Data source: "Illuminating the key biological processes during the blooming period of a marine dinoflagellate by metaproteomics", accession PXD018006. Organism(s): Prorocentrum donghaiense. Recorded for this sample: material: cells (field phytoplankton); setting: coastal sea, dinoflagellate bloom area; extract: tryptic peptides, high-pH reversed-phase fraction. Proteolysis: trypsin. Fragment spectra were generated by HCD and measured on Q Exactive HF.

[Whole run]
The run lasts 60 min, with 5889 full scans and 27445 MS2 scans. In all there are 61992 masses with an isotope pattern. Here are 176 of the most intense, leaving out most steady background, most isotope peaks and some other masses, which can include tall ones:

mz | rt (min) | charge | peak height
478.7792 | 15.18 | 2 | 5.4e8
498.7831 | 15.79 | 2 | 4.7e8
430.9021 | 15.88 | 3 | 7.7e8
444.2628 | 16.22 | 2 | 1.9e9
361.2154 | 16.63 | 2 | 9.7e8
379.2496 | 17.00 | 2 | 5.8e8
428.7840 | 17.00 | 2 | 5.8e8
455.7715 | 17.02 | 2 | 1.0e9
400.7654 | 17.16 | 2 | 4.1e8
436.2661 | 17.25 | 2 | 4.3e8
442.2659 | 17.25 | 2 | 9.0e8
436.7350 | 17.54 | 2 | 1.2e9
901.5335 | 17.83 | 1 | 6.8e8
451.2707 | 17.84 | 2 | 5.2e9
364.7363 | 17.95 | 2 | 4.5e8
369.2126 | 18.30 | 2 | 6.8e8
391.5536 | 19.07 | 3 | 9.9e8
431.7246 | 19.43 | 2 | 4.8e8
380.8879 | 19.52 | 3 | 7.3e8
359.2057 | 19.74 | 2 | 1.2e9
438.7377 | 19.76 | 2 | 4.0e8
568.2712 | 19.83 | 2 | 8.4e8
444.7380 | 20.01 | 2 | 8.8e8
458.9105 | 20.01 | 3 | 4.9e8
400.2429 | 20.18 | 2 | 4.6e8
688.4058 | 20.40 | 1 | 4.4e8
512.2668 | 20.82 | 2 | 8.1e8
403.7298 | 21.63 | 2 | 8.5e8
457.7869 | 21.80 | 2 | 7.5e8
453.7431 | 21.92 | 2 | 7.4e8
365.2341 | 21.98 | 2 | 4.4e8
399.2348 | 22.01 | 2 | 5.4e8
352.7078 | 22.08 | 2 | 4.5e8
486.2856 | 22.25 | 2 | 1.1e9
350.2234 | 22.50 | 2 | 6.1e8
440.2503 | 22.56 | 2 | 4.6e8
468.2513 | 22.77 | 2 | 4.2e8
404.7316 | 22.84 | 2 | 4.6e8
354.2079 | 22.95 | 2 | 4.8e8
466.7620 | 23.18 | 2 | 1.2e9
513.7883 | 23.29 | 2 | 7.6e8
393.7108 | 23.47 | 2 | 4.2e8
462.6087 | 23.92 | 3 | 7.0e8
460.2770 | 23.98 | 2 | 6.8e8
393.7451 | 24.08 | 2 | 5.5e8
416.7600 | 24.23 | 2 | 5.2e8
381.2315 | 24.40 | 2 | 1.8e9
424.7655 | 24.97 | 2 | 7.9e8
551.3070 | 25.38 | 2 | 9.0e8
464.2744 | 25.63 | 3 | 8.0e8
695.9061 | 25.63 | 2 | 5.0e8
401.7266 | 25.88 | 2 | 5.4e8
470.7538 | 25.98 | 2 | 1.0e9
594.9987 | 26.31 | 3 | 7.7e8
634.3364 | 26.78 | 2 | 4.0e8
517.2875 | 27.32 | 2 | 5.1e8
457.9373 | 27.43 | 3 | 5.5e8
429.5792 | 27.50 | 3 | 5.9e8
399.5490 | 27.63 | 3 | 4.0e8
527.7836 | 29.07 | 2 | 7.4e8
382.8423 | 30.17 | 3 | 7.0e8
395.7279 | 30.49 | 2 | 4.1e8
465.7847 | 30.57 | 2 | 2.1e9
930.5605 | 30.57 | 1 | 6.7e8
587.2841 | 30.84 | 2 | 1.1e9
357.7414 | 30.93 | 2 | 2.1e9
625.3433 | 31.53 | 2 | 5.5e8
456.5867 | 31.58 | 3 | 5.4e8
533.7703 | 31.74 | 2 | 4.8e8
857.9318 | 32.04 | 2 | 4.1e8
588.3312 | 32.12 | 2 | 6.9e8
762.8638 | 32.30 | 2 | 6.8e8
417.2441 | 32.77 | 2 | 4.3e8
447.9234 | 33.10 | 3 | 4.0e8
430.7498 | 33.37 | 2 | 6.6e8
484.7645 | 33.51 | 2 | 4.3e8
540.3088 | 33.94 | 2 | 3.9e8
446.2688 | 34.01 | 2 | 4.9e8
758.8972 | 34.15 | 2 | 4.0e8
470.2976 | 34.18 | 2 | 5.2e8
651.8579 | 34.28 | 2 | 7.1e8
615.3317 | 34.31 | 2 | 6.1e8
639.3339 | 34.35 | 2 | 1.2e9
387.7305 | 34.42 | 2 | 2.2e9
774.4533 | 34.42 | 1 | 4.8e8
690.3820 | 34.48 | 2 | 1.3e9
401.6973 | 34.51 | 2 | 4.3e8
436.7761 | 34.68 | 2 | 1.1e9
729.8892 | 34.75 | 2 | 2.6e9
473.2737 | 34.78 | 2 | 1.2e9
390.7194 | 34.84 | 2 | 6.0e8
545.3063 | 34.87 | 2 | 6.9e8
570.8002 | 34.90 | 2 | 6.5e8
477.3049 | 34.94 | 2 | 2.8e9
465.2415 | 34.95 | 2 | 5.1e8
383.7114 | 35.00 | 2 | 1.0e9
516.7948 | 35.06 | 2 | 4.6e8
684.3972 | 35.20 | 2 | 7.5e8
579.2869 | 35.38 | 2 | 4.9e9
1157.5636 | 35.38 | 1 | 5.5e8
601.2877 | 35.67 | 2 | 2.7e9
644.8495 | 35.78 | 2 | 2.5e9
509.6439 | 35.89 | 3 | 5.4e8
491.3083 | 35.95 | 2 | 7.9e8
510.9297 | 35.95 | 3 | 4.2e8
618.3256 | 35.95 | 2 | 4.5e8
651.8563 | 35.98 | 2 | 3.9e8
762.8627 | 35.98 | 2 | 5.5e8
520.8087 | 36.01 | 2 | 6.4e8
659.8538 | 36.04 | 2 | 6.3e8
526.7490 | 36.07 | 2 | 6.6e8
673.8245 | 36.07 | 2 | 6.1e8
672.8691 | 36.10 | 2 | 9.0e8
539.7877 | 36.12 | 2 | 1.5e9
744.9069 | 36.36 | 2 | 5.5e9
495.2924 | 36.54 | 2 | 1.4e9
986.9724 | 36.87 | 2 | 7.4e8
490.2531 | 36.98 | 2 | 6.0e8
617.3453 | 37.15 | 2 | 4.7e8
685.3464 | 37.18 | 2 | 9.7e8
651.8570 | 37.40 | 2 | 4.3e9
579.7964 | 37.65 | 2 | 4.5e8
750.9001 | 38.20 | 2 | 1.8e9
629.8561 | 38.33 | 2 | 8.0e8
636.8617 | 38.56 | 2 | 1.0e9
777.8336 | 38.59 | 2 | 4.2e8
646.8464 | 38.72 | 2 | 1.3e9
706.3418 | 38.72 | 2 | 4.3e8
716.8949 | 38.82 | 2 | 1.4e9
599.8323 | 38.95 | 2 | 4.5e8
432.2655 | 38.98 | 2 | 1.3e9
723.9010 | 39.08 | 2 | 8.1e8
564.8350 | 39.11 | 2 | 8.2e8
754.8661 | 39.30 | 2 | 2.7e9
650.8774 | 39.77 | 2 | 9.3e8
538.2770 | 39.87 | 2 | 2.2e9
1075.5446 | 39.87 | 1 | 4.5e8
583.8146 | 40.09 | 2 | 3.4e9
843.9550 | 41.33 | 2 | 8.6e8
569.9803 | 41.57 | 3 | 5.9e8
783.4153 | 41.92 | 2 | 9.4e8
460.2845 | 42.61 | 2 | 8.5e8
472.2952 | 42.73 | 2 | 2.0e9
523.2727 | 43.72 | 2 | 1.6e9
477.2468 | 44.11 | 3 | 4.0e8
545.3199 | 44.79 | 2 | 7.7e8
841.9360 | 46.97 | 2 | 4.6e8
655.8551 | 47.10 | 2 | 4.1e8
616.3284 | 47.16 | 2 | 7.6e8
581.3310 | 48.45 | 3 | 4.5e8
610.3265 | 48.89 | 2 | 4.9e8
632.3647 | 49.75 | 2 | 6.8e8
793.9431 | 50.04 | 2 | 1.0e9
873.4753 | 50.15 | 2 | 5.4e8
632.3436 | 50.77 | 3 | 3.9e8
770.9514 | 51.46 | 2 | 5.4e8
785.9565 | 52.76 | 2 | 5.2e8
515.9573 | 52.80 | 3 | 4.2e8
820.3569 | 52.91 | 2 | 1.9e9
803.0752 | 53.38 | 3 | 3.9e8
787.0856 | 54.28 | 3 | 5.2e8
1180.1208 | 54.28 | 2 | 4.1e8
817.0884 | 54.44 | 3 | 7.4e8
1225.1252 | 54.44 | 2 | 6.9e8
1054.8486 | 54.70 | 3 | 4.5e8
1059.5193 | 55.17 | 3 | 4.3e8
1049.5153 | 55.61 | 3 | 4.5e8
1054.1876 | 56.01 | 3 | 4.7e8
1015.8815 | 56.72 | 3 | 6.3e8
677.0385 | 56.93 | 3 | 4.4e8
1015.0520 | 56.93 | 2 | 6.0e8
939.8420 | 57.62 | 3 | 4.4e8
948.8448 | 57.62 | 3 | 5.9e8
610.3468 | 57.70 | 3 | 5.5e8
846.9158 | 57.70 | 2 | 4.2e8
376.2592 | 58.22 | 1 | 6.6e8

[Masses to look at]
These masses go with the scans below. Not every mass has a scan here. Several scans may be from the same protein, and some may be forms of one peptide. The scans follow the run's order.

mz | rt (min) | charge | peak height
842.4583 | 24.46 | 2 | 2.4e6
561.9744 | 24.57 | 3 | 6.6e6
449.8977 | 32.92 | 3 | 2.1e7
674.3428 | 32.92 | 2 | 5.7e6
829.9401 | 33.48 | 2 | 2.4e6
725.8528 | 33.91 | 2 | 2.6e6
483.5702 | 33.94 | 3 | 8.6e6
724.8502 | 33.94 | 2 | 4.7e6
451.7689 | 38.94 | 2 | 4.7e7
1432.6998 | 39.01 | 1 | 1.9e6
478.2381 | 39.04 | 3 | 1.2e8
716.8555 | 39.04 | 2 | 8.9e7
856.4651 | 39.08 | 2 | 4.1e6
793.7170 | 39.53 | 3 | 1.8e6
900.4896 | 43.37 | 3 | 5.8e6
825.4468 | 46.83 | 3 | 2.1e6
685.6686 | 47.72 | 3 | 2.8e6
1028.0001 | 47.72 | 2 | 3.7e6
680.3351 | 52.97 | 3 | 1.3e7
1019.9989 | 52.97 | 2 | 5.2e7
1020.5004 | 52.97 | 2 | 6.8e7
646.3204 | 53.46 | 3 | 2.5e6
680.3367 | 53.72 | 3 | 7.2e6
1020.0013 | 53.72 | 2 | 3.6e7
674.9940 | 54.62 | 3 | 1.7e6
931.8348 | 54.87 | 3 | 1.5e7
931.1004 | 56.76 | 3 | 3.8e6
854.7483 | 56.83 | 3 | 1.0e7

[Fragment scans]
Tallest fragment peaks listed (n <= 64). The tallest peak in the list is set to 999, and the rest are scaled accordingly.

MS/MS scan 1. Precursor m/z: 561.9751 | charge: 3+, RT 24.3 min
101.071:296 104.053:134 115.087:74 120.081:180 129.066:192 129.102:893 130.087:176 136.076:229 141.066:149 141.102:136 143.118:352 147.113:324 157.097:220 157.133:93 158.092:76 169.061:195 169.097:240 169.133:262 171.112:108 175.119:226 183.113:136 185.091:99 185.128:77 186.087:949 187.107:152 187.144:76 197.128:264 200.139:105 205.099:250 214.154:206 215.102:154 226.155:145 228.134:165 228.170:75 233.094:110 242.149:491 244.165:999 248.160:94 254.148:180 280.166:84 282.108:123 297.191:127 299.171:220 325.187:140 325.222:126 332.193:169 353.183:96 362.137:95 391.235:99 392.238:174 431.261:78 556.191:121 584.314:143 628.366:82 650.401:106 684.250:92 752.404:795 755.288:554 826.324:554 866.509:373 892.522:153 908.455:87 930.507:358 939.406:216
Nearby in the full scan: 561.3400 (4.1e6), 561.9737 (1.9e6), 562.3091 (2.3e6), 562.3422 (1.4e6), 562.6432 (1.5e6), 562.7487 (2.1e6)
Best hit: GAVDSPVKPM(ox)AAIVGGAK
Confidence: highly likely
Not ruled out: none
From: Phosphoglycerate kinase (PCOR1329_LOCUS10514, A0ABN9QEV2, Prorocentrum cordatum)
Peaks accounted for:
- a2, 101.071
- imm. M, 104.053
- b2, 129.066
- y1-H2O, 129.102
- y1-NH3, 130.087
- y1, 147.113
- a3, 200.139
- b3, 228.134
- y4, 332.193
- y5, 431.261
- y10-CH4SO, 866.509
- y10, 930.507

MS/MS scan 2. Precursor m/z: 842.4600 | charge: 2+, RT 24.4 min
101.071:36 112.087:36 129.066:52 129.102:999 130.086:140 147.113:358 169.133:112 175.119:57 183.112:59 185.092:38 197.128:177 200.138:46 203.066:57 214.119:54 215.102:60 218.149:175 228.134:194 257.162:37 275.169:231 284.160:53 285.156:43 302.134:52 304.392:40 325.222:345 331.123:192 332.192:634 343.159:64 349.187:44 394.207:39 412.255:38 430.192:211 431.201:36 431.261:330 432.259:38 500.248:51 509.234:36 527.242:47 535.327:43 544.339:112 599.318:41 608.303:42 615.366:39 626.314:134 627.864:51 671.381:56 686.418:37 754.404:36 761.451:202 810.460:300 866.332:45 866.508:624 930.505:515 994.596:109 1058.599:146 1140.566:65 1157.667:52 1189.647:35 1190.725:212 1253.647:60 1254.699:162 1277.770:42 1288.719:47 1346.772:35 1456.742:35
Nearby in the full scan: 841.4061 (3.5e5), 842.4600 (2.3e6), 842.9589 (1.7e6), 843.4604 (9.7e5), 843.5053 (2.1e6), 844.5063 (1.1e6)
The same neutral mass as scan 1, in a different charge state and at about the same time. Recurring here: scan 1's b2, b3, y1, y4, y5 and y10.
Best hit: GAVDSPVKPM(ox)AAIVGGAK
Confidence: almost certain
Not ruled out: none
From: Phosphoglycerate kinase (PCOR1329_LOCUS10514, A0ABN9QEV2, Prorocentrum cordatum)
Peaks accounted for:
- a2, 101.071
- b2, 129.066
- y1-H2O, 129.102
- y1-NH3, 130.086
- y1, 147.113
- internal-PV-CO, 169.133
- internal-SP, 185.092
- internal-PV, 197.128
- a3, 200.138
- internal-DS, 203.066
- internal-VGG, 214.119
- internal-VD, 215.102
- y2, 218.149
- b3, 228.134
- y3-H2O, 257.162
- y3, 275.169
- internal-SPV, 284.160
- internal-VGGA, 285.156
- internal-VDS, 302.134
- internal-PVK, 325.222
- y4, 332.192
- b4, 343.159
- internal-SPVK, 412.255
- b5, 430.192
- y5, 431.261
- internal-PM(ox)AAI, 500.248
- b6-H2O, 509.234
- b6, 527.242
- y6, 544.339
- internal-PM(ox)AAIV, 599.318
- b7-H2O, 608.303
- b7, 626.314
- y13^2+, 627.864
- y14^2+, 671.381
- y8, 686.418
- b8, 754.404
- precursor-CH4SO^2+, 810.460
- y10-CH4SO, 866.508
- y10, 930.505
- y11-CH4SO, 994.596
- y11, 1058.599
- b12, 1140.566
- y12, 1157.667
- b13-CH4SO, 1189.647
- y13-CH4SO, 1190.725
- b13, 1253.647
- b14-CH4SO, 1288.719

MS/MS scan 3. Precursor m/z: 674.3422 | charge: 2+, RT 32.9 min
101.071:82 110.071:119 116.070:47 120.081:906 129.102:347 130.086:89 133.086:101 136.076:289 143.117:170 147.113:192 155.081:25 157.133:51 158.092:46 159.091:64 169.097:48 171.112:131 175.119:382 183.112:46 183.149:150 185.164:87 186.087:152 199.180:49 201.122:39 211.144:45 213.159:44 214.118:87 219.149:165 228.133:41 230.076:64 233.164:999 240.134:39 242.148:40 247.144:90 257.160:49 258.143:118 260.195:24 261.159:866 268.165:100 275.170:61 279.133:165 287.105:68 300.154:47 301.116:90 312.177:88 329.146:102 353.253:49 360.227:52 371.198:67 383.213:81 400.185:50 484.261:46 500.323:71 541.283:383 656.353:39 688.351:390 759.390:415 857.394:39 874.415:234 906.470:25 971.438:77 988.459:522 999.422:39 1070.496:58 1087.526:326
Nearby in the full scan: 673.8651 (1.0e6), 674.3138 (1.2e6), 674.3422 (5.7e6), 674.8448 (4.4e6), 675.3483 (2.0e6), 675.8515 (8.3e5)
Best hit: LFVNDAFGTAHR
Confidence: almost certain
Not ruled out: none
From: Phosphoglycerate kinase (PCOR1329_LOCUS10514, A0ABN9QEV2, Prorocentrum cordatum)
Peaks accounted for:
- imm. H, 110.071
- imm. F, 120.081
- y1-NH3, 158.092
- y1, 175.119
- internal-VN, 214.118
- internal-FV-CO, 219.149
- internal-ND, 230.076
- a2, 233.164
- internal-FV, 247.144
- b2, 261.159
- internal-NDA, 301.116
- y2, 312.177
- internal-VND, 329.146
- b3, 360.227
- y3, 383.213
- y4, 484.261
- y5, 541.283
- y6, 688.351
- y7, 759.390
- y8-NH3, 857.394
- y8, 874.415
- y9-NH3, 971.438
- y9, 988.459
- y10-NH3, 1070.496
- y10, 1087.526

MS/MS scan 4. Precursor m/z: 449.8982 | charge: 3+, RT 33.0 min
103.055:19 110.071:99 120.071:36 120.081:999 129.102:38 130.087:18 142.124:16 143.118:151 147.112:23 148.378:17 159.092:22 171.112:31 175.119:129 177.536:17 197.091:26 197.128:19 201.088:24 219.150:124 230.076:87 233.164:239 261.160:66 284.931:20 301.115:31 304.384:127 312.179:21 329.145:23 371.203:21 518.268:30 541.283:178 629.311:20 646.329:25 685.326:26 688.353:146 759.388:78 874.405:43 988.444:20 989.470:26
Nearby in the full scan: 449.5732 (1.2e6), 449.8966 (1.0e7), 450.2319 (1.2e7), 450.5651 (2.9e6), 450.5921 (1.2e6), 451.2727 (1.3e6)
The same neutral mass as scan 3, in a different charge state and at about the same time. The peaks in common include scan 3's b2, y1, y2, y5, y6, y7 and y8.
Best hit: LFVNDAFGTAHR
Confidence: almost certain
Not ruled out: none
From: Phosphoglycerate kinase (PCOR1329_LOCUS10514, A0ABN9QEV2, Prorocentrum cordatum)
Peaks accounted for:
- imm. H, 110.071
- imm. F, 120.081
- y1, 175.119
- internal-ND, 230.076
- a2, 233.164
- b2, 261.160
- internal-NDA, 301.115
- y2, 312.179
- internal-VND, 329.145
- y5, 541.283
- y6, 688.353
- y7, 759.388
- y8, 874.405

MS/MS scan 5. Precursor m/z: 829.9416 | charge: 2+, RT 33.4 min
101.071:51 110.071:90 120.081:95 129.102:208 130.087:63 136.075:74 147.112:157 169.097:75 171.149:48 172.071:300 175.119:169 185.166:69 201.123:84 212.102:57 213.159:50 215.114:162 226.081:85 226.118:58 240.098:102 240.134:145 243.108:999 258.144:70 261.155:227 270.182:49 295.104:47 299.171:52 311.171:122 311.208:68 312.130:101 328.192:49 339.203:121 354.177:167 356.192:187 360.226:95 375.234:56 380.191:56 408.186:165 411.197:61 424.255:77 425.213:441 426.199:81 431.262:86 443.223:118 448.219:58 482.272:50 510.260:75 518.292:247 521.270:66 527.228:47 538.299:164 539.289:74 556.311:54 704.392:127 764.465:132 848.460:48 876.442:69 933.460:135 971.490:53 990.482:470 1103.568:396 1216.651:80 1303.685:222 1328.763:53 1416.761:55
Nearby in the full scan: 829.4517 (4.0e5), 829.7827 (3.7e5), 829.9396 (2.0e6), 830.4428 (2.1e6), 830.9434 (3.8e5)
Best hit: NGAISIIGGGDSVSAVNK
Confidence: almost certain
Not ruled out: none
From: Phosphoglycerate kinase (PCOR1329_LOCUS10514, A0ABN9QEV2, Prorocentrum cordatum)
Peaks accounted for:
- y1-H2O, 129.102
- y1-NH3, 130.087
- y1, 147.112
- b2, 172.071
- internal-IS, 201.123
- a3, 215.114
- b3-NH3, 226.081
- internal-VSA-H2O, 240.134
- b3, 243.108
- internal-VSA, 258.144
- y2, 261.155
- b4, 356.192
- y3, 360.226
- b5-H2O, 425.213
- b5-NH3, 426.199
- y4, 431.262
- b5, 443.223
- y5, 518.292
- b6-H2O, 538.299
- b6, 556.311
- y7, 704.392
- y9, 876.442
- y10, 933.460
- y11, 990.482
- y12, 1103.568
- y13, 1216.651
- y14, 1303.685
- y15, 1416.761

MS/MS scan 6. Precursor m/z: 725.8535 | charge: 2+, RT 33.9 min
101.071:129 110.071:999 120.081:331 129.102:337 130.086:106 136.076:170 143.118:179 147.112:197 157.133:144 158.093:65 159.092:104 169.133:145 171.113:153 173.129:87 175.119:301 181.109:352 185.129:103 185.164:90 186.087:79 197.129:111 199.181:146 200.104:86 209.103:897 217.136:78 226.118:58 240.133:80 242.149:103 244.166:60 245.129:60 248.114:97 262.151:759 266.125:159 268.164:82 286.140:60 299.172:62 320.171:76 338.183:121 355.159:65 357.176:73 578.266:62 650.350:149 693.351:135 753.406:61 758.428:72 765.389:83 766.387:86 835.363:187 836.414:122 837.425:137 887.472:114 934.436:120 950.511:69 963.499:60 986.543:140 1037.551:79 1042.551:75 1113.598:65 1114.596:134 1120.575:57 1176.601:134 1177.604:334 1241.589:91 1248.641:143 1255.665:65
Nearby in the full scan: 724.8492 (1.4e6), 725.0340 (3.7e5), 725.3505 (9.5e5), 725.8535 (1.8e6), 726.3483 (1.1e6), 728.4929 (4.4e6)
Best hit: HAGM(ox)SIAGFLADSR with an M+2 precursor
Confidence: highly likely
Not ruled out: none
From: Proteasome subunit alpha type (PCOR1329_LOCUS64048, A0ABN9W500, Prorocentrum cordatum)
Peaks accounted for:
- imm. H, 110.071
- imm. F, 120.081
- internal-IA-CO, 157.133
- y1-NH3, 158.093
- y1, 175.119
- a2, 181.109
- internal-IA, 185.129
- b2, 209.103
- internal-IAG, 242.149
- b3-H2O, 248.114
- y2, 262.151
- b3, 266.125
- y7, 765.389
- y7 isotope, 766.387
- y12-CH4SO, 1176.601
- y12-CH4SO isotope, 1177.604

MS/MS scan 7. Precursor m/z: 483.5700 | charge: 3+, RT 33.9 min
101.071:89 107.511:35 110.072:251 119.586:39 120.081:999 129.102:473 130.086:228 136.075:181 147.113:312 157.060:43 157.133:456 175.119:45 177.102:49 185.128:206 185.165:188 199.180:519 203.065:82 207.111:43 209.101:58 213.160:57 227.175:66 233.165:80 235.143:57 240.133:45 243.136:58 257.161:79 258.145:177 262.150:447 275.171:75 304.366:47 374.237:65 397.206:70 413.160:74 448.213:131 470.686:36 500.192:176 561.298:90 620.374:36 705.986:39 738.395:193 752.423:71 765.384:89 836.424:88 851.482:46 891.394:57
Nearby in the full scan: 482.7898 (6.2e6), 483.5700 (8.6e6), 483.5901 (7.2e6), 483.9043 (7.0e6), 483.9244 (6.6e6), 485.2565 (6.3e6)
Best hit: HAGM(ox)SIAGFLADSR
Confidence: almost certain
Not ruled out: none
From: Proteasome subunit alpha type (PCOR1329_LOCUS64048, A0ABN9W500, Prorocentrum cordatum)
Peaks accounted for:
- imm. H, 110.072
- imm. F, 120.081
- y1, 175.119
- b2, 209.101
- y2, 262.150
- b4, 413.160
- y4, 448.213
- b5, 500.192
- y5, 561.298
- y7, 765.384
- y8, 836.424

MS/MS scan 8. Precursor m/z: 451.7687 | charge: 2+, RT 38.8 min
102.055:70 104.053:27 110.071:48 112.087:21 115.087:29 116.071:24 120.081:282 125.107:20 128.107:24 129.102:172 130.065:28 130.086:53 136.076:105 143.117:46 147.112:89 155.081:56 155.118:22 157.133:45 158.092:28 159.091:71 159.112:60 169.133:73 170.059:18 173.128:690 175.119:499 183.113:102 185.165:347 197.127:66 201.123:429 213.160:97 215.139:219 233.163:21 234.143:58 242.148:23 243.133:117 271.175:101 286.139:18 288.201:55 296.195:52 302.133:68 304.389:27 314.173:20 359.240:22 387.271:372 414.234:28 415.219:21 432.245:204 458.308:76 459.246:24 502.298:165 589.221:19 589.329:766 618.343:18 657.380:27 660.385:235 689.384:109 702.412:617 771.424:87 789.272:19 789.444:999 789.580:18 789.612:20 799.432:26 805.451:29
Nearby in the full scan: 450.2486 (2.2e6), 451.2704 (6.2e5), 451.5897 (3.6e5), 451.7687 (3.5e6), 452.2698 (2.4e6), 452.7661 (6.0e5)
Best hit: ISISDVLR
Confidence: almost certain
Not ruled out: none
From: Arsenite methyltransferase (PCOR1329_LOCUS73988, A0ABN9X6W1, Prorocentrum cordatum)
Peaks accounted for:
- imm. R-NH3, 112.087
- y1-NH3, 158.092
- a2, 173.128
- y1, 175.119
- b2-H2O, 183.113
- internal-VL-CO, 185.165
- b2, 201.123
- internal-VL, 213.160
- y2-NH3, 271.175
- y2, 288.201
- b3-H2O, 296.195
- internal-SDV, 302.133
- y3, 387.271
- internal-ISDV, 415.219
- y4, 502.298
- y5, 589.329
- y6, 702.412
- y7, 789.444

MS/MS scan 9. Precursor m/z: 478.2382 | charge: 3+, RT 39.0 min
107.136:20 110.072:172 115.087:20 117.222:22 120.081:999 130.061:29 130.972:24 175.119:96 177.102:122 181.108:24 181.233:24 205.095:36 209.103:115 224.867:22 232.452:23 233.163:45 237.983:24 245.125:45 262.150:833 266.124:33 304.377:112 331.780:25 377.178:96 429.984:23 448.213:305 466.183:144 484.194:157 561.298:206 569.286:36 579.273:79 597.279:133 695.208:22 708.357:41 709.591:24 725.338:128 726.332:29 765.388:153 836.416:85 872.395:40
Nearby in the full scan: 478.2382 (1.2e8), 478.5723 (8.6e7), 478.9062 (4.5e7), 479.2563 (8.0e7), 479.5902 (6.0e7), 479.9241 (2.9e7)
Against scan 7, the neutral mass is about 16.00 Da lighter. The peaks in common include scan 7's b2, y1, y2, y4, y5, y7 and y8. Shifted by that mass: scan 7's b5 to 484.194.
Best hit: HAGMSIAGFLADSR
Confidence: almost certain
Not ruled out: none
From: Proteasome subunit alpha type (PCOR1329_LOCUS64048, A0ABN9W500, Prorocentrum cordatum)
Peaks accounted for:
- imm. H, 110.072
- imm. F, 120.081
- y1, 175.119
- internal-GF-CO, 177.102
- a2, 181.108
- internal-GF, 205.095
- b2, 209.103
- y2-NH3, 245.125
- y2, 262.150
- b3, 266.124
- y3, 377.178
- y4, 448.213
- b5-H2O, 466.183
- b5, 484.194
- y5, 561.298
- a6, 569.286
- b6-H2O, 579.273
- b6, 597.279
- b8, 725.338
- y7, 765.388
- y8, 836.416

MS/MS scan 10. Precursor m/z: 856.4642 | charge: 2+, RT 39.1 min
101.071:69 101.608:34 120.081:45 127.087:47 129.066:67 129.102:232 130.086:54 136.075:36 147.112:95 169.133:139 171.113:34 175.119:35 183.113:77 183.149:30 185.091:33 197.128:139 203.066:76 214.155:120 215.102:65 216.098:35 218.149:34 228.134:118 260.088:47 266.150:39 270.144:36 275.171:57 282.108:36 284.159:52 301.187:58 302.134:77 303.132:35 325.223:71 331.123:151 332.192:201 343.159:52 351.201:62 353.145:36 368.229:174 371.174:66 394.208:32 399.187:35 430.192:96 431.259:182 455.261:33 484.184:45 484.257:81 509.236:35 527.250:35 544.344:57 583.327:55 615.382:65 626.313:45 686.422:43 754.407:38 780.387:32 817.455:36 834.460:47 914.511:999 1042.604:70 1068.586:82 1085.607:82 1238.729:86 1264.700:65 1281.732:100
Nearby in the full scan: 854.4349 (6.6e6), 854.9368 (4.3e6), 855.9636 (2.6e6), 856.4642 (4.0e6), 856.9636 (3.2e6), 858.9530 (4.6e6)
Best hit: GAVDNP(ox)VKPMAAIVGGAK with an M+1 precursor
Confidence: almost certain
Not ruled out: none
From: Phosphoglycerate kinase (PCOR1329_LOCUS10514, A0ABN9QEV2, Prorocentrum cordatum)
Peaks accounted for:
- a2, 101.071
- b2, 129.066
- y1-H2O, 129.102
- y1-NH3, 130.086
- y1, 147.112
- internal-AV, 171.113
- internal-VD, 215.102
- y2, 218.149
- b3, 228.134
- y3, 275.171
- internal-VKP, 325.223
- y4, 332.192
- b4, 343.159
- internal-PMAA, 371.174
- y5, 431.259
- internal-NP(ox)VK, 455.261
- internal-PMAAI, 484.257
- y6, 544.344
- internal-PMAAIV, 583.327
- y7, 615.382
- y8, 686.422
- b8-NH3, 780.387
- y9, 817.455
- y10, 914.511
- y11, 1042.604

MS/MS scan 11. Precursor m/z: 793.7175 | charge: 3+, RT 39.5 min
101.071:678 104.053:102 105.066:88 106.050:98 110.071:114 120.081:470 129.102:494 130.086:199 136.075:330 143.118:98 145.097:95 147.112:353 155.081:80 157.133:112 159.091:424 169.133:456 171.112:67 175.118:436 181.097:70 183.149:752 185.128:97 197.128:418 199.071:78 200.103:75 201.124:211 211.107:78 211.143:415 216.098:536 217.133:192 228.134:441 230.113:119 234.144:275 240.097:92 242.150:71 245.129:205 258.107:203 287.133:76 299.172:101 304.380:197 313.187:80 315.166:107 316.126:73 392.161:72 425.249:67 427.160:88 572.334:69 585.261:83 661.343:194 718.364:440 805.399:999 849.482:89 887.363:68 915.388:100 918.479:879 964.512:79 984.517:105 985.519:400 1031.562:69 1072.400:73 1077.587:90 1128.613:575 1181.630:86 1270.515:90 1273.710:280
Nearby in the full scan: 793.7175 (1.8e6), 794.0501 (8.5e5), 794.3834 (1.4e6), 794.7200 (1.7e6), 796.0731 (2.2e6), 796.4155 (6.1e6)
Best hit: unknown

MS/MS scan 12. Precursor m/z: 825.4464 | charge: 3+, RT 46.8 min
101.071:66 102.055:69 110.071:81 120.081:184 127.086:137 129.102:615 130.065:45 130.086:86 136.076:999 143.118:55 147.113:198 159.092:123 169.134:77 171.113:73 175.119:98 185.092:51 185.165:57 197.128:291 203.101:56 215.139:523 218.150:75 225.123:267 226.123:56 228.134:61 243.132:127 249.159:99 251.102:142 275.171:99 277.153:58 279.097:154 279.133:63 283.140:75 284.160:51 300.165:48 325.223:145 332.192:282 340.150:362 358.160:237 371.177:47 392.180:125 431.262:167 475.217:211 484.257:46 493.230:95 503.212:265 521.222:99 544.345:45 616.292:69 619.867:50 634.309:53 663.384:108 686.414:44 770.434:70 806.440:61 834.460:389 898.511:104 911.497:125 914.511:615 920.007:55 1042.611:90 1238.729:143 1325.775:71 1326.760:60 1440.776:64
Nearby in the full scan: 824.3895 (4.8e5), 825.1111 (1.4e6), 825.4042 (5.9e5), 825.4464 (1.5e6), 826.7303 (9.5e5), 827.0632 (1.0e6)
Best hit: ELDYLKGAVDNP(ox)VKPMAAIVGGAK with an M+2 precursor
Confidence: almost certain
Not ruled out: none
From: Phosphoglycerate kinase (PCOR1329_LOCUS10514, A0ABN9QEV2, Prorocentrum cordatum)
Peaks accounted for:
- a1, 102.055
- y1-H2O, 129.102
- y1-NH3, 130.086
- imm. Y, 136.076
- internal-AV-CO, 143.118
- y1, 147.113
- internal-AV, 171.113
- a2, 215.139
- y2, 218.150
- b2-H2O, 225.123
- internal-GAV, 228.134
- b2, 243.132
- internal-YL-CO, 249.159
- internal-DY-CO, 251.102
- y3, 275.171
- internal-YL, 277.153
- internal-DY, 279.097
- internal-VKP, 325.223
- y4, 332.192
- b3-H2O, 340.150
- b3, 358.160
- internal-PMAA, 371.177
- internal-LDY, 392.180
- y5, 431.262
- internal-PMAAI, 484.257
- a4, 493.230
- b4-H2O, 503.212
- b4, 521.222
- y6, 544.345
- b5-H2O, 616.292
- b5, 634.309
- y8, 686.414
- y19-NH3^2+, 911.497
- y10, 914.511
- y19^2+, 920.007
- y11, 1042.611

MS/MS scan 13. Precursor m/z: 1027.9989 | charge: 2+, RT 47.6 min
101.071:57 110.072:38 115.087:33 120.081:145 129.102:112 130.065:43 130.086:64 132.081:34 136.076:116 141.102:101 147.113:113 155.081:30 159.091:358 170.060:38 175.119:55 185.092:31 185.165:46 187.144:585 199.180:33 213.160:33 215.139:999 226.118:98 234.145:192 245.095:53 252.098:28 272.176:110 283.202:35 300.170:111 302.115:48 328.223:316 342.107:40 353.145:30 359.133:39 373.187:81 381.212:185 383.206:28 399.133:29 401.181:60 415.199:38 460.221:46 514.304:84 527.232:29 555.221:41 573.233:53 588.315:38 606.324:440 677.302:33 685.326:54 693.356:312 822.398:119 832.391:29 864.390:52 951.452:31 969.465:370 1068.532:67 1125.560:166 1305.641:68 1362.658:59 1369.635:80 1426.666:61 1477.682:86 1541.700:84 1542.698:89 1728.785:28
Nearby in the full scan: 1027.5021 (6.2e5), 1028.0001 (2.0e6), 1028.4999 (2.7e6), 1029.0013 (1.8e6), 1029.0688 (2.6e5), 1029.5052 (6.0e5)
Best hit: TIIWN(deam)GPM(ox)GVFESPQFSK
Confidence: highly likely
Not ruled out: TIIWN(deam)GP(ox)MGVFESPQFSK, less likely
From: Phosphoglycerate kinase (PCOR1329_LOCUS10514, A0ABN9QEV2, Prorocentrum cordatum)
Peaks accounted for (first sequence):
- imm. Q, 101.071
- imm. F, 120.081
- y1-H2O, 129.102
- y1-NH3, 130.086
- y1, 147.113
- internal-GP, 155.081
- imm. W, 159.091
- internal-SP, 185.092
- a2, 187.144
- b2, 215.139
- internal-PQ, 226.118
- y2, 234.145
- internal-PM(ox), 245.095
- internal-IW-CO, 272.176
- internal-IW, 300.170
- internal-WN(deam), 302.115
- b3, 328.223
- internal-WN(deam)G, 359.133
- internal-PQF, 373.187
- y3, 381.212
- internal-IWN(deam), 415.199
- internal-SPQF, 460.221
- b4, 514.304
- y5-H2O, 588.315
- y5, 606.324
- y12^2+, 685.326
- y6, 693.356
- y7, 822.398
- y15-CH4SO^2+, 832.391
- y15^2+, 864.390
- y8-H2O, 951.452
- y8, 969.465
- y9, 1068.532
- y10, 1125.560
- y12-CH4SO, 1305.641
- y12, 1369.635
- y13, 1426.666
- y14, 1541.700
- y14 isotope, 1542.698

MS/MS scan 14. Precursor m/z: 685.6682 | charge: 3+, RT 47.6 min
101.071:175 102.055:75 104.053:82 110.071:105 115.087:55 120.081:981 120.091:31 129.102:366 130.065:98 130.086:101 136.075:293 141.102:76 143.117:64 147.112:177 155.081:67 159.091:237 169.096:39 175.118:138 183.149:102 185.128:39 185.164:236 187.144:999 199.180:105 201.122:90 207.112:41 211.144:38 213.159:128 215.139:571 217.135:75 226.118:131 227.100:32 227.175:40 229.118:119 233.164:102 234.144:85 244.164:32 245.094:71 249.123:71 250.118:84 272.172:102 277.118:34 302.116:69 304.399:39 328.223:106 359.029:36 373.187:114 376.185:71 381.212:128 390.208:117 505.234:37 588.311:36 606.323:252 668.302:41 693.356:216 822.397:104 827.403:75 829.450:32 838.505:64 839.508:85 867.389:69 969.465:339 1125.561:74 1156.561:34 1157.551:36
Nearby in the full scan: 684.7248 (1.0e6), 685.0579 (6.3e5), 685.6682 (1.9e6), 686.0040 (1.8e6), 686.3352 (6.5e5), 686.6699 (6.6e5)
The same neutral mass as scan 13, in a different charge state and at about the same time. Shared peaks include that scan's y1, y2, y3, y5, y6, y7, y8 and y10.
Best hit: TIIWN(deam)GPM(ox)GVFESPQFSK
Confidence: highly likely
Not ruled out: none
From: Phosphoglycerate kinase (PCOR1329_LOCUS10514, A0ABN9QEV2, Prorocentrum cordatum)
Peaks accounted for:
- imm. Q, 101.071
- imm. E, 102.055
- imm. M, 104.053
- imm. F, 120.081
- y1-H2O, 129.102
- y1-NH3, 130.086
- y1, 147.112
- internal-GP, 155.081
- imm. W, 159.091
- a2, 187.144
- internal-II-CO, 199.180
- b2, 215.139
- internal-PQ, 226.118
- internal-II, 227.175
- y2, 234.144
- internal-PM(ox), 245.094
- internal-FE-CO, 249.123
- internal-FE, 277.118
- internal-GPM(ox), 302.116
- b3, 328.223
- internal-PQF, 373.187
- internal-VFE, 376.185
- y3, 381.212
- y5-H2O, 588.311
- y5, 606.323
- y6, 693.356
- y7, 822.397
- y8, 969.465
- y10, 1125.561

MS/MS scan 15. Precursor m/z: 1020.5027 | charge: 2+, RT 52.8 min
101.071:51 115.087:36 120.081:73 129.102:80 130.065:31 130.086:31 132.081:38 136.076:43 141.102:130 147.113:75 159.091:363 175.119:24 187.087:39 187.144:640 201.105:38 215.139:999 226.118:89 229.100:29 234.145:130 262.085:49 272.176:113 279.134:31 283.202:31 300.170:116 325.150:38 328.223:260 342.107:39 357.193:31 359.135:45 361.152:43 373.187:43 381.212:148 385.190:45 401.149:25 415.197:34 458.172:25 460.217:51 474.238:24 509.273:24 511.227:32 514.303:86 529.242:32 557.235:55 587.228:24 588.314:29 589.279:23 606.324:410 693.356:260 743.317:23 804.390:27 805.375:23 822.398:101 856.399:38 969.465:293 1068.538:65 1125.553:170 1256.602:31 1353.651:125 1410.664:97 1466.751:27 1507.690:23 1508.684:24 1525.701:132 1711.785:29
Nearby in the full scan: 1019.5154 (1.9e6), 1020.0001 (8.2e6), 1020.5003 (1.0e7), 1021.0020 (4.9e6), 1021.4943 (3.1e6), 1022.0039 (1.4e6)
Best hit: TVIW(ox)NGPMGVFESPQFSK
Confidence: almost certain
Not ruled out: none
From: a variant or close relative of Phosphoglycerate kinase (PCOR1329_LOCUS10514, A0ABN9QEV2, Prorocentrum cordatum)
Peaks accounted for:
- imm. Q, 101.071
- imm. F, 120.081
- y1-H2O, 129.102
- y1-NH3, 130.086
- y1, 147.113
- imm. W, 159.091
- y2, 234.145
- internal-PQF, 373.187
- y3, 381.212
- internal-PMGV, 385.190
- internal-SPQF, 460.217
- y4, 509.273
- y5-H2O, 588.314
- y5, 606.324
- y6, 693.356
- y7-H2O, 804.390
- y7-NH3, 805.375
- y7, 822.398
- y8, 969.465
- y9, 1068.538
- y10, 1125.553
- y11, 1256.602
- y12, 1353.651
- y13, 1410.664
- y14-NH3, 1507.690
- y14-NH3 isotope, 1508.684

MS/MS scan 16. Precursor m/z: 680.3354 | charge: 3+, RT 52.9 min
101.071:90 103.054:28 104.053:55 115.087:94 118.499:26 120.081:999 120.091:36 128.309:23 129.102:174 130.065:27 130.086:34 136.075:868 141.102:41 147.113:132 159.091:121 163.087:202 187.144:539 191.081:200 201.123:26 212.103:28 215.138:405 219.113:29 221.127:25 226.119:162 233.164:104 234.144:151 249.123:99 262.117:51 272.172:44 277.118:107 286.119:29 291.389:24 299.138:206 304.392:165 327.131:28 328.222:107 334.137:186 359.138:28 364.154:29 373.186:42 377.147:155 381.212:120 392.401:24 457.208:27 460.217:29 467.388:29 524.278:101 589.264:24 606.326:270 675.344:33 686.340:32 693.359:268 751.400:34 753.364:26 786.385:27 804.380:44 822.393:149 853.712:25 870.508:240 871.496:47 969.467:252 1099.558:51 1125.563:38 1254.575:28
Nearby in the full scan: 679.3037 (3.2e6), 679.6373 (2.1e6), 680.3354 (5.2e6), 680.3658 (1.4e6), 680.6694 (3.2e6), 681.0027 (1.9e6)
Compared with scan 14, this peptide measures about 16.00 Da lighter. Recurring here: that scan's y1, y2, y3, y5, y6, y7, y8 and y10.
Best hit: TIIWN(deam)GPMGVFESPQFSK
Confidence: highly likely
Not ruled out: none
From: Phosphoglycerate kinase (PCOR1329_LOCUS10514, A0ABN9QEV2, Prorocentrum cordatum)
Peaks accounted for:
- imm. Q, 101.071
- imm. M, 104.053
- imm. F, 120.081
- y1-H2O, 129.102
- y1-NH3, 130.086
- y1, 147.113
- imm. W, 159.091
- a2, 187.144
- b2, 215.138
- internal-PQ, 226.119
- y2, 234.144
- internal-FE-CO, 249.123
- internal-FE, 277.118
- internal-GPM, 286.119
- b3, 328.222
- internal-PQF, 373.186
- y3, 381.212
- internal-SPQF, 460.217
- y5, 606.326
- y6-H2O, 675.344
- y6, 693.359
- y7-H2O, 804.380
- y7, 822.393
- y8, 969.467
- y10, 1125.563

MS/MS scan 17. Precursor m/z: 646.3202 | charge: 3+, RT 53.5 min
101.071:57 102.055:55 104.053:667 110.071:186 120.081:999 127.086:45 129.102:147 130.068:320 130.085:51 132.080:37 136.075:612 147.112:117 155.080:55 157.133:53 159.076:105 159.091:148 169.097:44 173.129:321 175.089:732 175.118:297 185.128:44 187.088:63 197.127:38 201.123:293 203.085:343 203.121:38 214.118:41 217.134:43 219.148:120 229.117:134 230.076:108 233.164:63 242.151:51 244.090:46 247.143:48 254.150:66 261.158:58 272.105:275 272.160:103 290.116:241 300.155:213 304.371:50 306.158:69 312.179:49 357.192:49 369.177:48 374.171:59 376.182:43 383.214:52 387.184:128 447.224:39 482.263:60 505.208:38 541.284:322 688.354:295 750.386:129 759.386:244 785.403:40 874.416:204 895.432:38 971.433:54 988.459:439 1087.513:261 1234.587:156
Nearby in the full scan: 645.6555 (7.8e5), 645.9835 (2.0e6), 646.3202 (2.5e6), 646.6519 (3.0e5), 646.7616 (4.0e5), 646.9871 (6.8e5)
Best hit: MASLADLFVNDAFGTAHR with an M+1 precursor
Confidence: almost certain
Not ruled out: none
From: Phosphoglycerate kinase (PCOR1329_LOCUS10514, A0ABN9QEV2, Prorocentrum cordatum)
Peaks accounted for:
- imm. M, 104.053
- imm. H, 110.071
- imm. F, 120.081
- internal-LA-CO, 157.133
- internal-AS, 159.076
- internal-SL-CO, 173.129
- a2, 175.089
- y1, 175.118
- internal-LA, 185.128
- internal-SL, 201.123
- b2, 203.085
- internal-VN, 214.118
- internal-FV-CO, 219.148
- internal-DL, 229.117
- internal-ND, 230.076
- internal-LF-CO, 233.164
- internal-FV, 247.143
- internal-ASL-H2O, 254.150
- internal-LF, 261.158
- b3-H2O, 272.105
- internal-ASL, 272.160
- b3, 290.116
- internal-LAD, 300.155
- y2, 312.179
- y3, 383.214
- internal-SLAD, 387.184
- internal-ADLF, 447.224
- y5, 541.284
- y6, 688.354
- y7, 759.386
- y8, 874.416
- y9-NH3, 971.433
- y9, 988.459
- y10, 1087.513
- y11, 1234.587

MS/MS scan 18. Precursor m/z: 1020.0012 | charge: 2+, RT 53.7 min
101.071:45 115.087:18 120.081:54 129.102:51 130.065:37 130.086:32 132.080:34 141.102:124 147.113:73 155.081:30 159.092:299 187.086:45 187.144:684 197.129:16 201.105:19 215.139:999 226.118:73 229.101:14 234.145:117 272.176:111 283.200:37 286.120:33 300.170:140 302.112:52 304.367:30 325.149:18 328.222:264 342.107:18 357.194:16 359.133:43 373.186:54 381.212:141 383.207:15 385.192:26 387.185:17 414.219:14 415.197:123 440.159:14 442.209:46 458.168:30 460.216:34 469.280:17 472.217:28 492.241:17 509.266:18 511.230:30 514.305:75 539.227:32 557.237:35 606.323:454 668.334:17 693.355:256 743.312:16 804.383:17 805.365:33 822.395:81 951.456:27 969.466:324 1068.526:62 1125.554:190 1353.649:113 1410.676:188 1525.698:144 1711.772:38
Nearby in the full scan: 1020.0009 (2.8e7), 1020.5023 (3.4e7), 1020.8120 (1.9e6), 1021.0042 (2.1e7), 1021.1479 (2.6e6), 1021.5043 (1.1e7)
Same neutral mass as scan 16, in a different charge state. Shared peaks include that scan's y1, y2, y3, y5, y6, y7, y8 and y10.
Best hit: TIIWN(deam)GPMGVFESPQFSK
Confidence: almost certain
Not ruled out: none
From: Phosphoglycerate kinase (PCOR1329_LOCUS10514, A0ABN9QEV2, Prorocentrum cordatum)
Peaks accounted for:
- imm. Q, 101.071
- imm. F, 120.081
- y1-H2O, 129.102
- y1-NH3, 130.086
- y1, 147.113
- internal-GP, 155.081
- imm. W, 159.092
- a2, 187.144
- b2-H2O, 197.129
- internal-PM-CO, 201.105
- b2, 215.139
- internal-PQ, 226.118
- internal-PM, 229.101
- y2, 234.145
- internal-IW-CO, 272.176
- internal-GPM, 286.120
- internal-IW, 300.170
- internal-WN(deam), 302.112
- b3, 328.222
- internal-WN(deam)G, 359.133
- internal-PQF, 373.186
- y3, 381.212
- internal-PMGV, 385.192
- internal-IWN(deam), 415.197
- internal-SPQF, 460.216
- internal-IWN(deam)G, 472.217
- y4-NH3, 492.241
- y4, 509.266
- b4, 514.305
- y5, 606.323
- b6-H2O, 668.334
- y6, 693.355
- y7-H2O, 804.383
- y7-NH3, 805.365
- y7, 822.395
- y8-H2O, 951.456
- y8, 969.466
- y9, 1068.526
- y10, 1125.554
- y12, 1353.649
- y13, 1410.676
- y14, 1525.698
- y15, 1711.772

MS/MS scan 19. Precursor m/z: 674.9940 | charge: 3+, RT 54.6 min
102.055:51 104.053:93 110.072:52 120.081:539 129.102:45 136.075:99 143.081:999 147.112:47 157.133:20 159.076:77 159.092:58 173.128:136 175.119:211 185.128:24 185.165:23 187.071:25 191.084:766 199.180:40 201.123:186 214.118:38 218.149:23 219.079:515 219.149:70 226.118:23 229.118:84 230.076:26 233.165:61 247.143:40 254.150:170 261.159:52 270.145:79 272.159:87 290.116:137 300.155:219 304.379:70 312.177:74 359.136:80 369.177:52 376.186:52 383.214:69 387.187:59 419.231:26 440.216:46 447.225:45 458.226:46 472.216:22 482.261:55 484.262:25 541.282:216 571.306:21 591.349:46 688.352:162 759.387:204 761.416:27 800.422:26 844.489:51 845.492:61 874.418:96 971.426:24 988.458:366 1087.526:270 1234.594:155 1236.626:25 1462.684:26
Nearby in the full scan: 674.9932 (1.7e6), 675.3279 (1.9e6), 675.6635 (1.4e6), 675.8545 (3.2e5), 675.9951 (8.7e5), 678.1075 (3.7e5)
Compared with scan 4, the neutral mass is about 675.29 Da heavier. The peaks in common include that scan's y1, y2, y5, y6, y7 and y8.
Best hit: SMASLADLFVNDAFGTAHR
Confidence: almost certain
Not ruled out: none
From: Phosphoglycerate kinase (PCOR1329_LOCUS10514, A0ABN9QEV2, Prorocentrum cordatum)
Peaks accounted for:
- imm. M, 104.053
- imm. H, 110.072
- imm. F, 120.081
- internal-LA-CO, 157.133
- internal-AS, 159.076
- internal-SL-CO, 173.128
- y1, 175.119
- internal-LA, 185.128
- internal-AD, 187.071
- a2, 191.084
- internal-SL, 201.123
- internal-VN, 214.118
- b2, 219.079
- internal-FV-CO, 219.149
- internal-DL, 229.118
- internal-ND, 230.076
- internal-LF-CO, 233.165
- internal-FV, 247.143
- internal-ASL-H2O, 254.150
- internal-LF, 261.159
- internal-ASL, 272.159
- b3, 290.116
- internal-LAD, 300.155
- y2, 312.177
- b4-H2O, 359.136
- internal-DLF, 376.186
- y3, 383.214
- internal-SLAD, 387.187
- internal-ADLF, 447.225
- b5-H2O, 472.216
- y4, 484.262
- y5, 541.282
- y6, 688.352
- y7, 759.387
- y8, 874.418
- y9-NH3, 971.426
- y9, 988.458
- y10, 1087.526
- y11, 1234.594

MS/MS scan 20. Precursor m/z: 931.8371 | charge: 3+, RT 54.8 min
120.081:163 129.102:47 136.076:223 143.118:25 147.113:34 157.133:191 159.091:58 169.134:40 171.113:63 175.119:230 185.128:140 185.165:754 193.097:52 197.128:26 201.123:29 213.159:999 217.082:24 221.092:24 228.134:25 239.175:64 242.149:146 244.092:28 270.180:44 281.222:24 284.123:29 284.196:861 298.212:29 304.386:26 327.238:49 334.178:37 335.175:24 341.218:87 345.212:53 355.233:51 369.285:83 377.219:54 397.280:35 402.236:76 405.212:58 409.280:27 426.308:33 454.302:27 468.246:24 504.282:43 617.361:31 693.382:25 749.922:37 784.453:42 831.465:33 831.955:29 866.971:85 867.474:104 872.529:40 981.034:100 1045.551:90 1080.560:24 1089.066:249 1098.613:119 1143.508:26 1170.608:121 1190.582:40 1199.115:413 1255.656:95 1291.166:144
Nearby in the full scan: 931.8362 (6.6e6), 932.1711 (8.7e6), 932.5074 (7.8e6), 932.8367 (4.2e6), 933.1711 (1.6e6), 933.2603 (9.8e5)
Best hit: LVALGYSEVEAYLMRPELAATVLER
Confidence: almost certain
Not ruled out: none
From: Uncharacterized protein (PCOR1329_LOCUS53732, A0ABN9V411, Prorocentrum cordatum)
Peaks accounted for:
- imm. Y, 136.076
- internal-VA-CO, 143.118
- internal-AL-CO, 157.133
- internal-VA, 171.113
- y1, 175.119
- internal-AL, 185.128
- a2, 185.165
- internal-GY-CO, 193.097
- internal-TV, 201.123
- b2, 213.159
- internal-SE, 217.082
- internal-GY, 221.092
- internal-ALG, 242.149
- b3, 284.196
- internal-LGY, 334.178
- internal-VALG, 341.218
- a4, 369.285
- b4, 397.280
- internal-ALGY, 405.212
- a5, 426.308
- b5, 454.302
- b6, 617.361
- y12^2+, 693.382
- y13^2+, 749.922
- y15^2+, 866.971
- y15^2+ isotope, 867.474
- y8, 872.529
- y17^2+, 981.034
- y18^2+, 1045.551
- b20-NH3^2+, 1080.560
- b20^2+, 1089.066
- y10, 1098.613
- y20^2+, 1170.608
- y21-NH3^2+, 1190.582
- y21^2+, 1199.115
- y22^2+, 1255.656
- y23^2+, 1291.166

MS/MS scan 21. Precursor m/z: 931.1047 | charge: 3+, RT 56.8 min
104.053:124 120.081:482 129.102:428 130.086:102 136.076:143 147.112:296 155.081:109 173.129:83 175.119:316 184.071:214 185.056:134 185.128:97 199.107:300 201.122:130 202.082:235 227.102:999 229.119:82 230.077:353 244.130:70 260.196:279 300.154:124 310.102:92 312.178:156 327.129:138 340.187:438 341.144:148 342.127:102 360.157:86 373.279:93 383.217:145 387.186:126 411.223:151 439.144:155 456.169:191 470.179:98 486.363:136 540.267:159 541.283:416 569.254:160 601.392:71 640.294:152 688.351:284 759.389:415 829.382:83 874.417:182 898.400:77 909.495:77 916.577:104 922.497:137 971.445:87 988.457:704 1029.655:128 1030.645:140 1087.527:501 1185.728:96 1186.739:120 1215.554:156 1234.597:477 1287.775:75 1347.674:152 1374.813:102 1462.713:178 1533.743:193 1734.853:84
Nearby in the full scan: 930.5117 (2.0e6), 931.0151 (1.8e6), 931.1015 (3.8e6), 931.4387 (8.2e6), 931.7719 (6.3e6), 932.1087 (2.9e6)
Compared with scan 19, the neutral mass is about 768.33 Da heavier. The peaks in common include that scan's y3, y5, y6, y7, y8, y9, y10 and y11.
Best hit: NDPELAESMASLADLFVNDAFGTAHR
Confidence: almost certain
Not ruled out: none
From: Phosphoglycerate kinase (PCOR1329_LOCUS10514, A0ABN9QEV2, Prorocentrum cordatum)
Peaks accounted for:
- imm. M, 104.053
- imm. F, 120.081
- internal-SL-CO, 173.129
- y1, 175.119
- internal-LA, 185.128
- internal-PE-CO, 199.107
- internal-SL, 201.122
- a2, 202.082
- internal-PE, 227.102
- internal-DL, 229.119
- b2, 230.077
- internal-LAD, 300.154
- b3-NH3, 310.102
- y2, 312.178
- b3, 327.129
- internal-PEL, 340.187
- internal-DPE, 342.127
- y3, 383.217
- internal-SLAD, 387.186
- internal-PELA, 411.223
- b4-NH3, 439.144
- b4, 456.169
- internal-PELAE, 540.267
- y5, 541.283
- b5, 569.254
- b6, 640.294
- y6, 688.351
- y7, 759.389
- y8, 874.417
- y9, 988.457
- y10, 1087.527
- y11, 1234.597
- y12, 1347.674
- y13, 1462.713
- y14, 1533.743

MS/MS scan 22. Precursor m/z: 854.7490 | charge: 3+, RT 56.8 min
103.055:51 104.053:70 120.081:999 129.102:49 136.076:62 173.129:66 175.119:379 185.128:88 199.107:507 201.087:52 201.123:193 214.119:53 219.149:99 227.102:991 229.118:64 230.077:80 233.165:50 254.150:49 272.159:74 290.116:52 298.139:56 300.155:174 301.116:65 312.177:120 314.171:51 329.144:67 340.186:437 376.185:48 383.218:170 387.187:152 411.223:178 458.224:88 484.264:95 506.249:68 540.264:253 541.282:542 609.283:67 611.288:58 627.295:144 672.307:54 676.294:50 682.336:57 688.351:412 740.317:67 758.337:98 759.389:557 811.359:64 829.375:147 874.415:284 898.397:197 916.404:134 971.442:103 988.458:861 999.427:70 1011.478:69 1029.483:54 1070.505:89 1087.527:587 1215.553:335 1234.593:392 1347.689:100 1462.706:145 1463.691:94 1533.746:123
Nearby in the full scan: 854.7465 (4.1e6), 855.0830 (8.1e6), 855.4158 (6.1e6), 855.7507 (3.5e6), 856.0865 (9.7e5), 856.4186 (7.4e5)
Against scan 21, this peptide measures about 229.07 Da lighter. The peaks in common include that scan's y7, y8, y9, y10, y11, y12, y13 and y14. Moved by the same mass: scan 21's b4 to 227.102 (b2 here), b5 to 340.186 (b3 here), b6 to 411.223 (b4 here).
Best hit: PELAESMASLADLFVNDAFGTAHR
Confidence: almost certain
Not ruled out: none
From: Phosphoglycerate kinase (PCOR1329_LOCUS10514, A0ABN9QEV2, Prorocentrum cordatum)
Peaks accounted for:
- imm. M, 104.053
- imm. F, 120.081
- internal-SL-CO, 173.129
- y1, 175.119
- internal-LA, 185.128
- a2, 199.107
- internal-AE, 201.087
- internal-SL, 201.123
- internal-VN, 214.119
- b2, 227.102
- internal-DL, 229.118
- internal-ND, 230.077
- internal-ASL-H2O, 254.150
- internal-ASL, 272.159
- internal-SMA, 290.116
- internal-LAD, 300.155
- internal-NDA, 301.116
- y2, 312.177
- internal-ELA, 314.171
- internal-VND, 329.144
- b3, 340.186
- internal-DLF, 376.185
- y3, 383.218
- internal-SLAD, 387.187
- b4, 411.223
- y4, 484.264
- b5, 540.264
- y5, 541.282
- b6-H2O, 609.283
- b6, 627.295
- y6, 688.351
- b7, 758.337
- y7, 759.389
- b8-H2O, 811.359
- b8, 829.375
- y8, 874.415
- b9-H2O, 898.397
- b9, 916.404
- y9, 988.458
- b10-H2O, 1011.478
- b10, 1029.483
- y10-NH3, 1070.505
- y10, 1087.527
- b12, 1215.553
- y11, 1234.593
- y12, 1347.689
- y13, 1462.706
- y14, 1533.746

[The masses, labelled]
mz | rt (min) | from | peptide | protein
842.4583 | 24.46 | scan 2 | GAVDSPVKPM(ox)AAIVGGAK | Phosphoglycerate kinase (A0ABN9QEV2)
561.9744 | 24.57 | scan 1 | GAVDSPVKPM(ox)AAIVGGAK | Phosphoglycerate kinase (A0ABN9QEV2)
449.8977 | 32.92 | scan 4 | LFVNDAFGTAHR | Phosphoglycerate kinase (A0ABN9QEV2)
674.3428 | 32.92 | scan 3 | LFVNDAFGTAHR | Phosphoglycerate kinase (A0ABN9QEV2)
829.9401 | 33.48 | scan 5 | NGAISIIGGGDSVSAVNK | Phosphoglycerate kinase (A0ABN9QEV2)
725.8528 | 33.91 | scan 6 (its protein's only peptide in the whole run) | HAGM(ox)SIAGFLADSR with an M+2 precursor | Proteasome subunit alpha type (A0ABN9W500) (rests on one peptide)
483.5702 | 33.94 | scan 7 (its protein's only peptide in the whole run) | HAGM(ox)SIAGFLADSR | Proteasome subunit alpha type (A0ABN9W500) (rests on one peptide)
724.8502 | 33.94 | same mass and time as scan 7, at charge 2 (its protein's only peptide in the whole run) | HAGM(ox)SIAGFLADSR | Proteasome subunit alpha type (A0ABN9W500) (rests on one peptide)
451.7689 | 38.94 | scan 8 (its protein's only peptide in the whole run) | ISISDVLR | Arsenite methyltransferase (A0ABN9X6W1) (rests on one peptide)
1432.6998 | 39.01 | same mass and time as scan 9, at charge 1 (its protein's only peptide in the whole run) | HAGMSIAGFLADSR | Proteasome subunit alpha type (A0ABN9W500) (rests on one peptide)
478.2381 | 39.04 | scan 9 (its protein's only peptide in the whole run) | HAGMSIAGFLADSR | Proteasome subunit alpha type (A0ABN9W500) (rests on one peptide)
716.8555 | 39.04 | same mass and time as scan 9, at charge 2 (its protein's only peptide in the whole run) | HAGMSIAGFLADSR | Proteasome subunit alpha type (A0ABN9W500) (rests on one peptide)
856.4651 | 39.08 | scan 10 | GAVDNP(ox)VKPMAAIVGGAK with an M+1 precursor | Phosphoglycerate kinase (A0ABN9QEV2)
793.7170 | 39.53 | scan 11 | unknown | -
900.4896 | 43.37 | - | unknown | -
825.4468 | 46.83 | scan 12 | ELDYLKGAVDNP(ox)VKPMAAIVGGAK with an M+2 precursor | Phosphoglycerate kinase (A0ABN9QEV2)
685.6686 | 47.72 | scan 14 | TIIWN(deam)GPM(ox)GVFESPQFSK | Phosphoglycerate kinase (A0ABN9QEV2)
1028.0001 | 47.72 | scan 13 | TIIWN(deam)GPM(ox)GVFESPQFSK (site uncertain) | Phosphoglycerate kinase (A0ABN9QEV2)
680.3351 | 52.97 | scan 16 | TIIWN(deam)GPMGVFESPQFSK | Phosphoglycerate kinase (A0ABN9QEV2)
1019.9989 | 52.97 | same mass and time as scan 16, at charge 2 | TIIWN(deam)GPMGVFESPQFSK | Phosphoglycerate kinase (A0ABN9QEV2)
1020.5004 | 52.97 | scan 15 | TVIW(ox)NGPMGVFESPQFSK | a variant or close relative of Phosphoglycerate kinase (A0ABN9QEV2)
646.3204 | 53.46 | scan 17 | MASLADLFVNDAFGTAHR with an M+1 precursor | Phosphoglycerate kinase (A0ABN9QEV2)
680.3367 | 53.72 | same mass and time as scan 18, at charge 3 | TIIWN(deam)GPMGVFESPQFSK | Phosphoglycerate kinase (A0ABN9QEV2)
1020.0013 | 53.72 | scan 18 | TIIWN(deam)GPMGVFESPQFSK | Phosphoglycerate kinase (A0ABN9QEV2)
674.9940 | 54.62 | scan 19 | SMASLADLFVNDAFGTAHR | Phosphoglycerate kinase (A0ABN9QEV2)
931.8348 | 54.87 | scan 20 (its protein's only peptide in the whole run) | LVALGYSEVEAYLMRPELAATVLER | Uncharacterized protein (A0ABN9V411) (rests on one peptide)
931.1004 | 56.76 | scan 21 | NDPELAESMASLADLFVNDAFGTAHR | Phosphoglycerate kinase (A0ABN9QEV2)
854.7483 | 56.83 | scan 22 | PELAESMASLADLFVNDAFGTAHR | Phosphoglycerate kinase (A0ABN9QEV2)

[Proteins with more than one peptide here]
- Scans 1, 2, 3, 4, 5, 10, 12, 13, 14, 15, 16, 17, 18, 19, 21 and 22: 11 peptides of Phosphoglycerate kinase (PCOR1329_LOCUS10514, A0ABN9QEV2, Prorocentrum cordatum) or of its close relatives.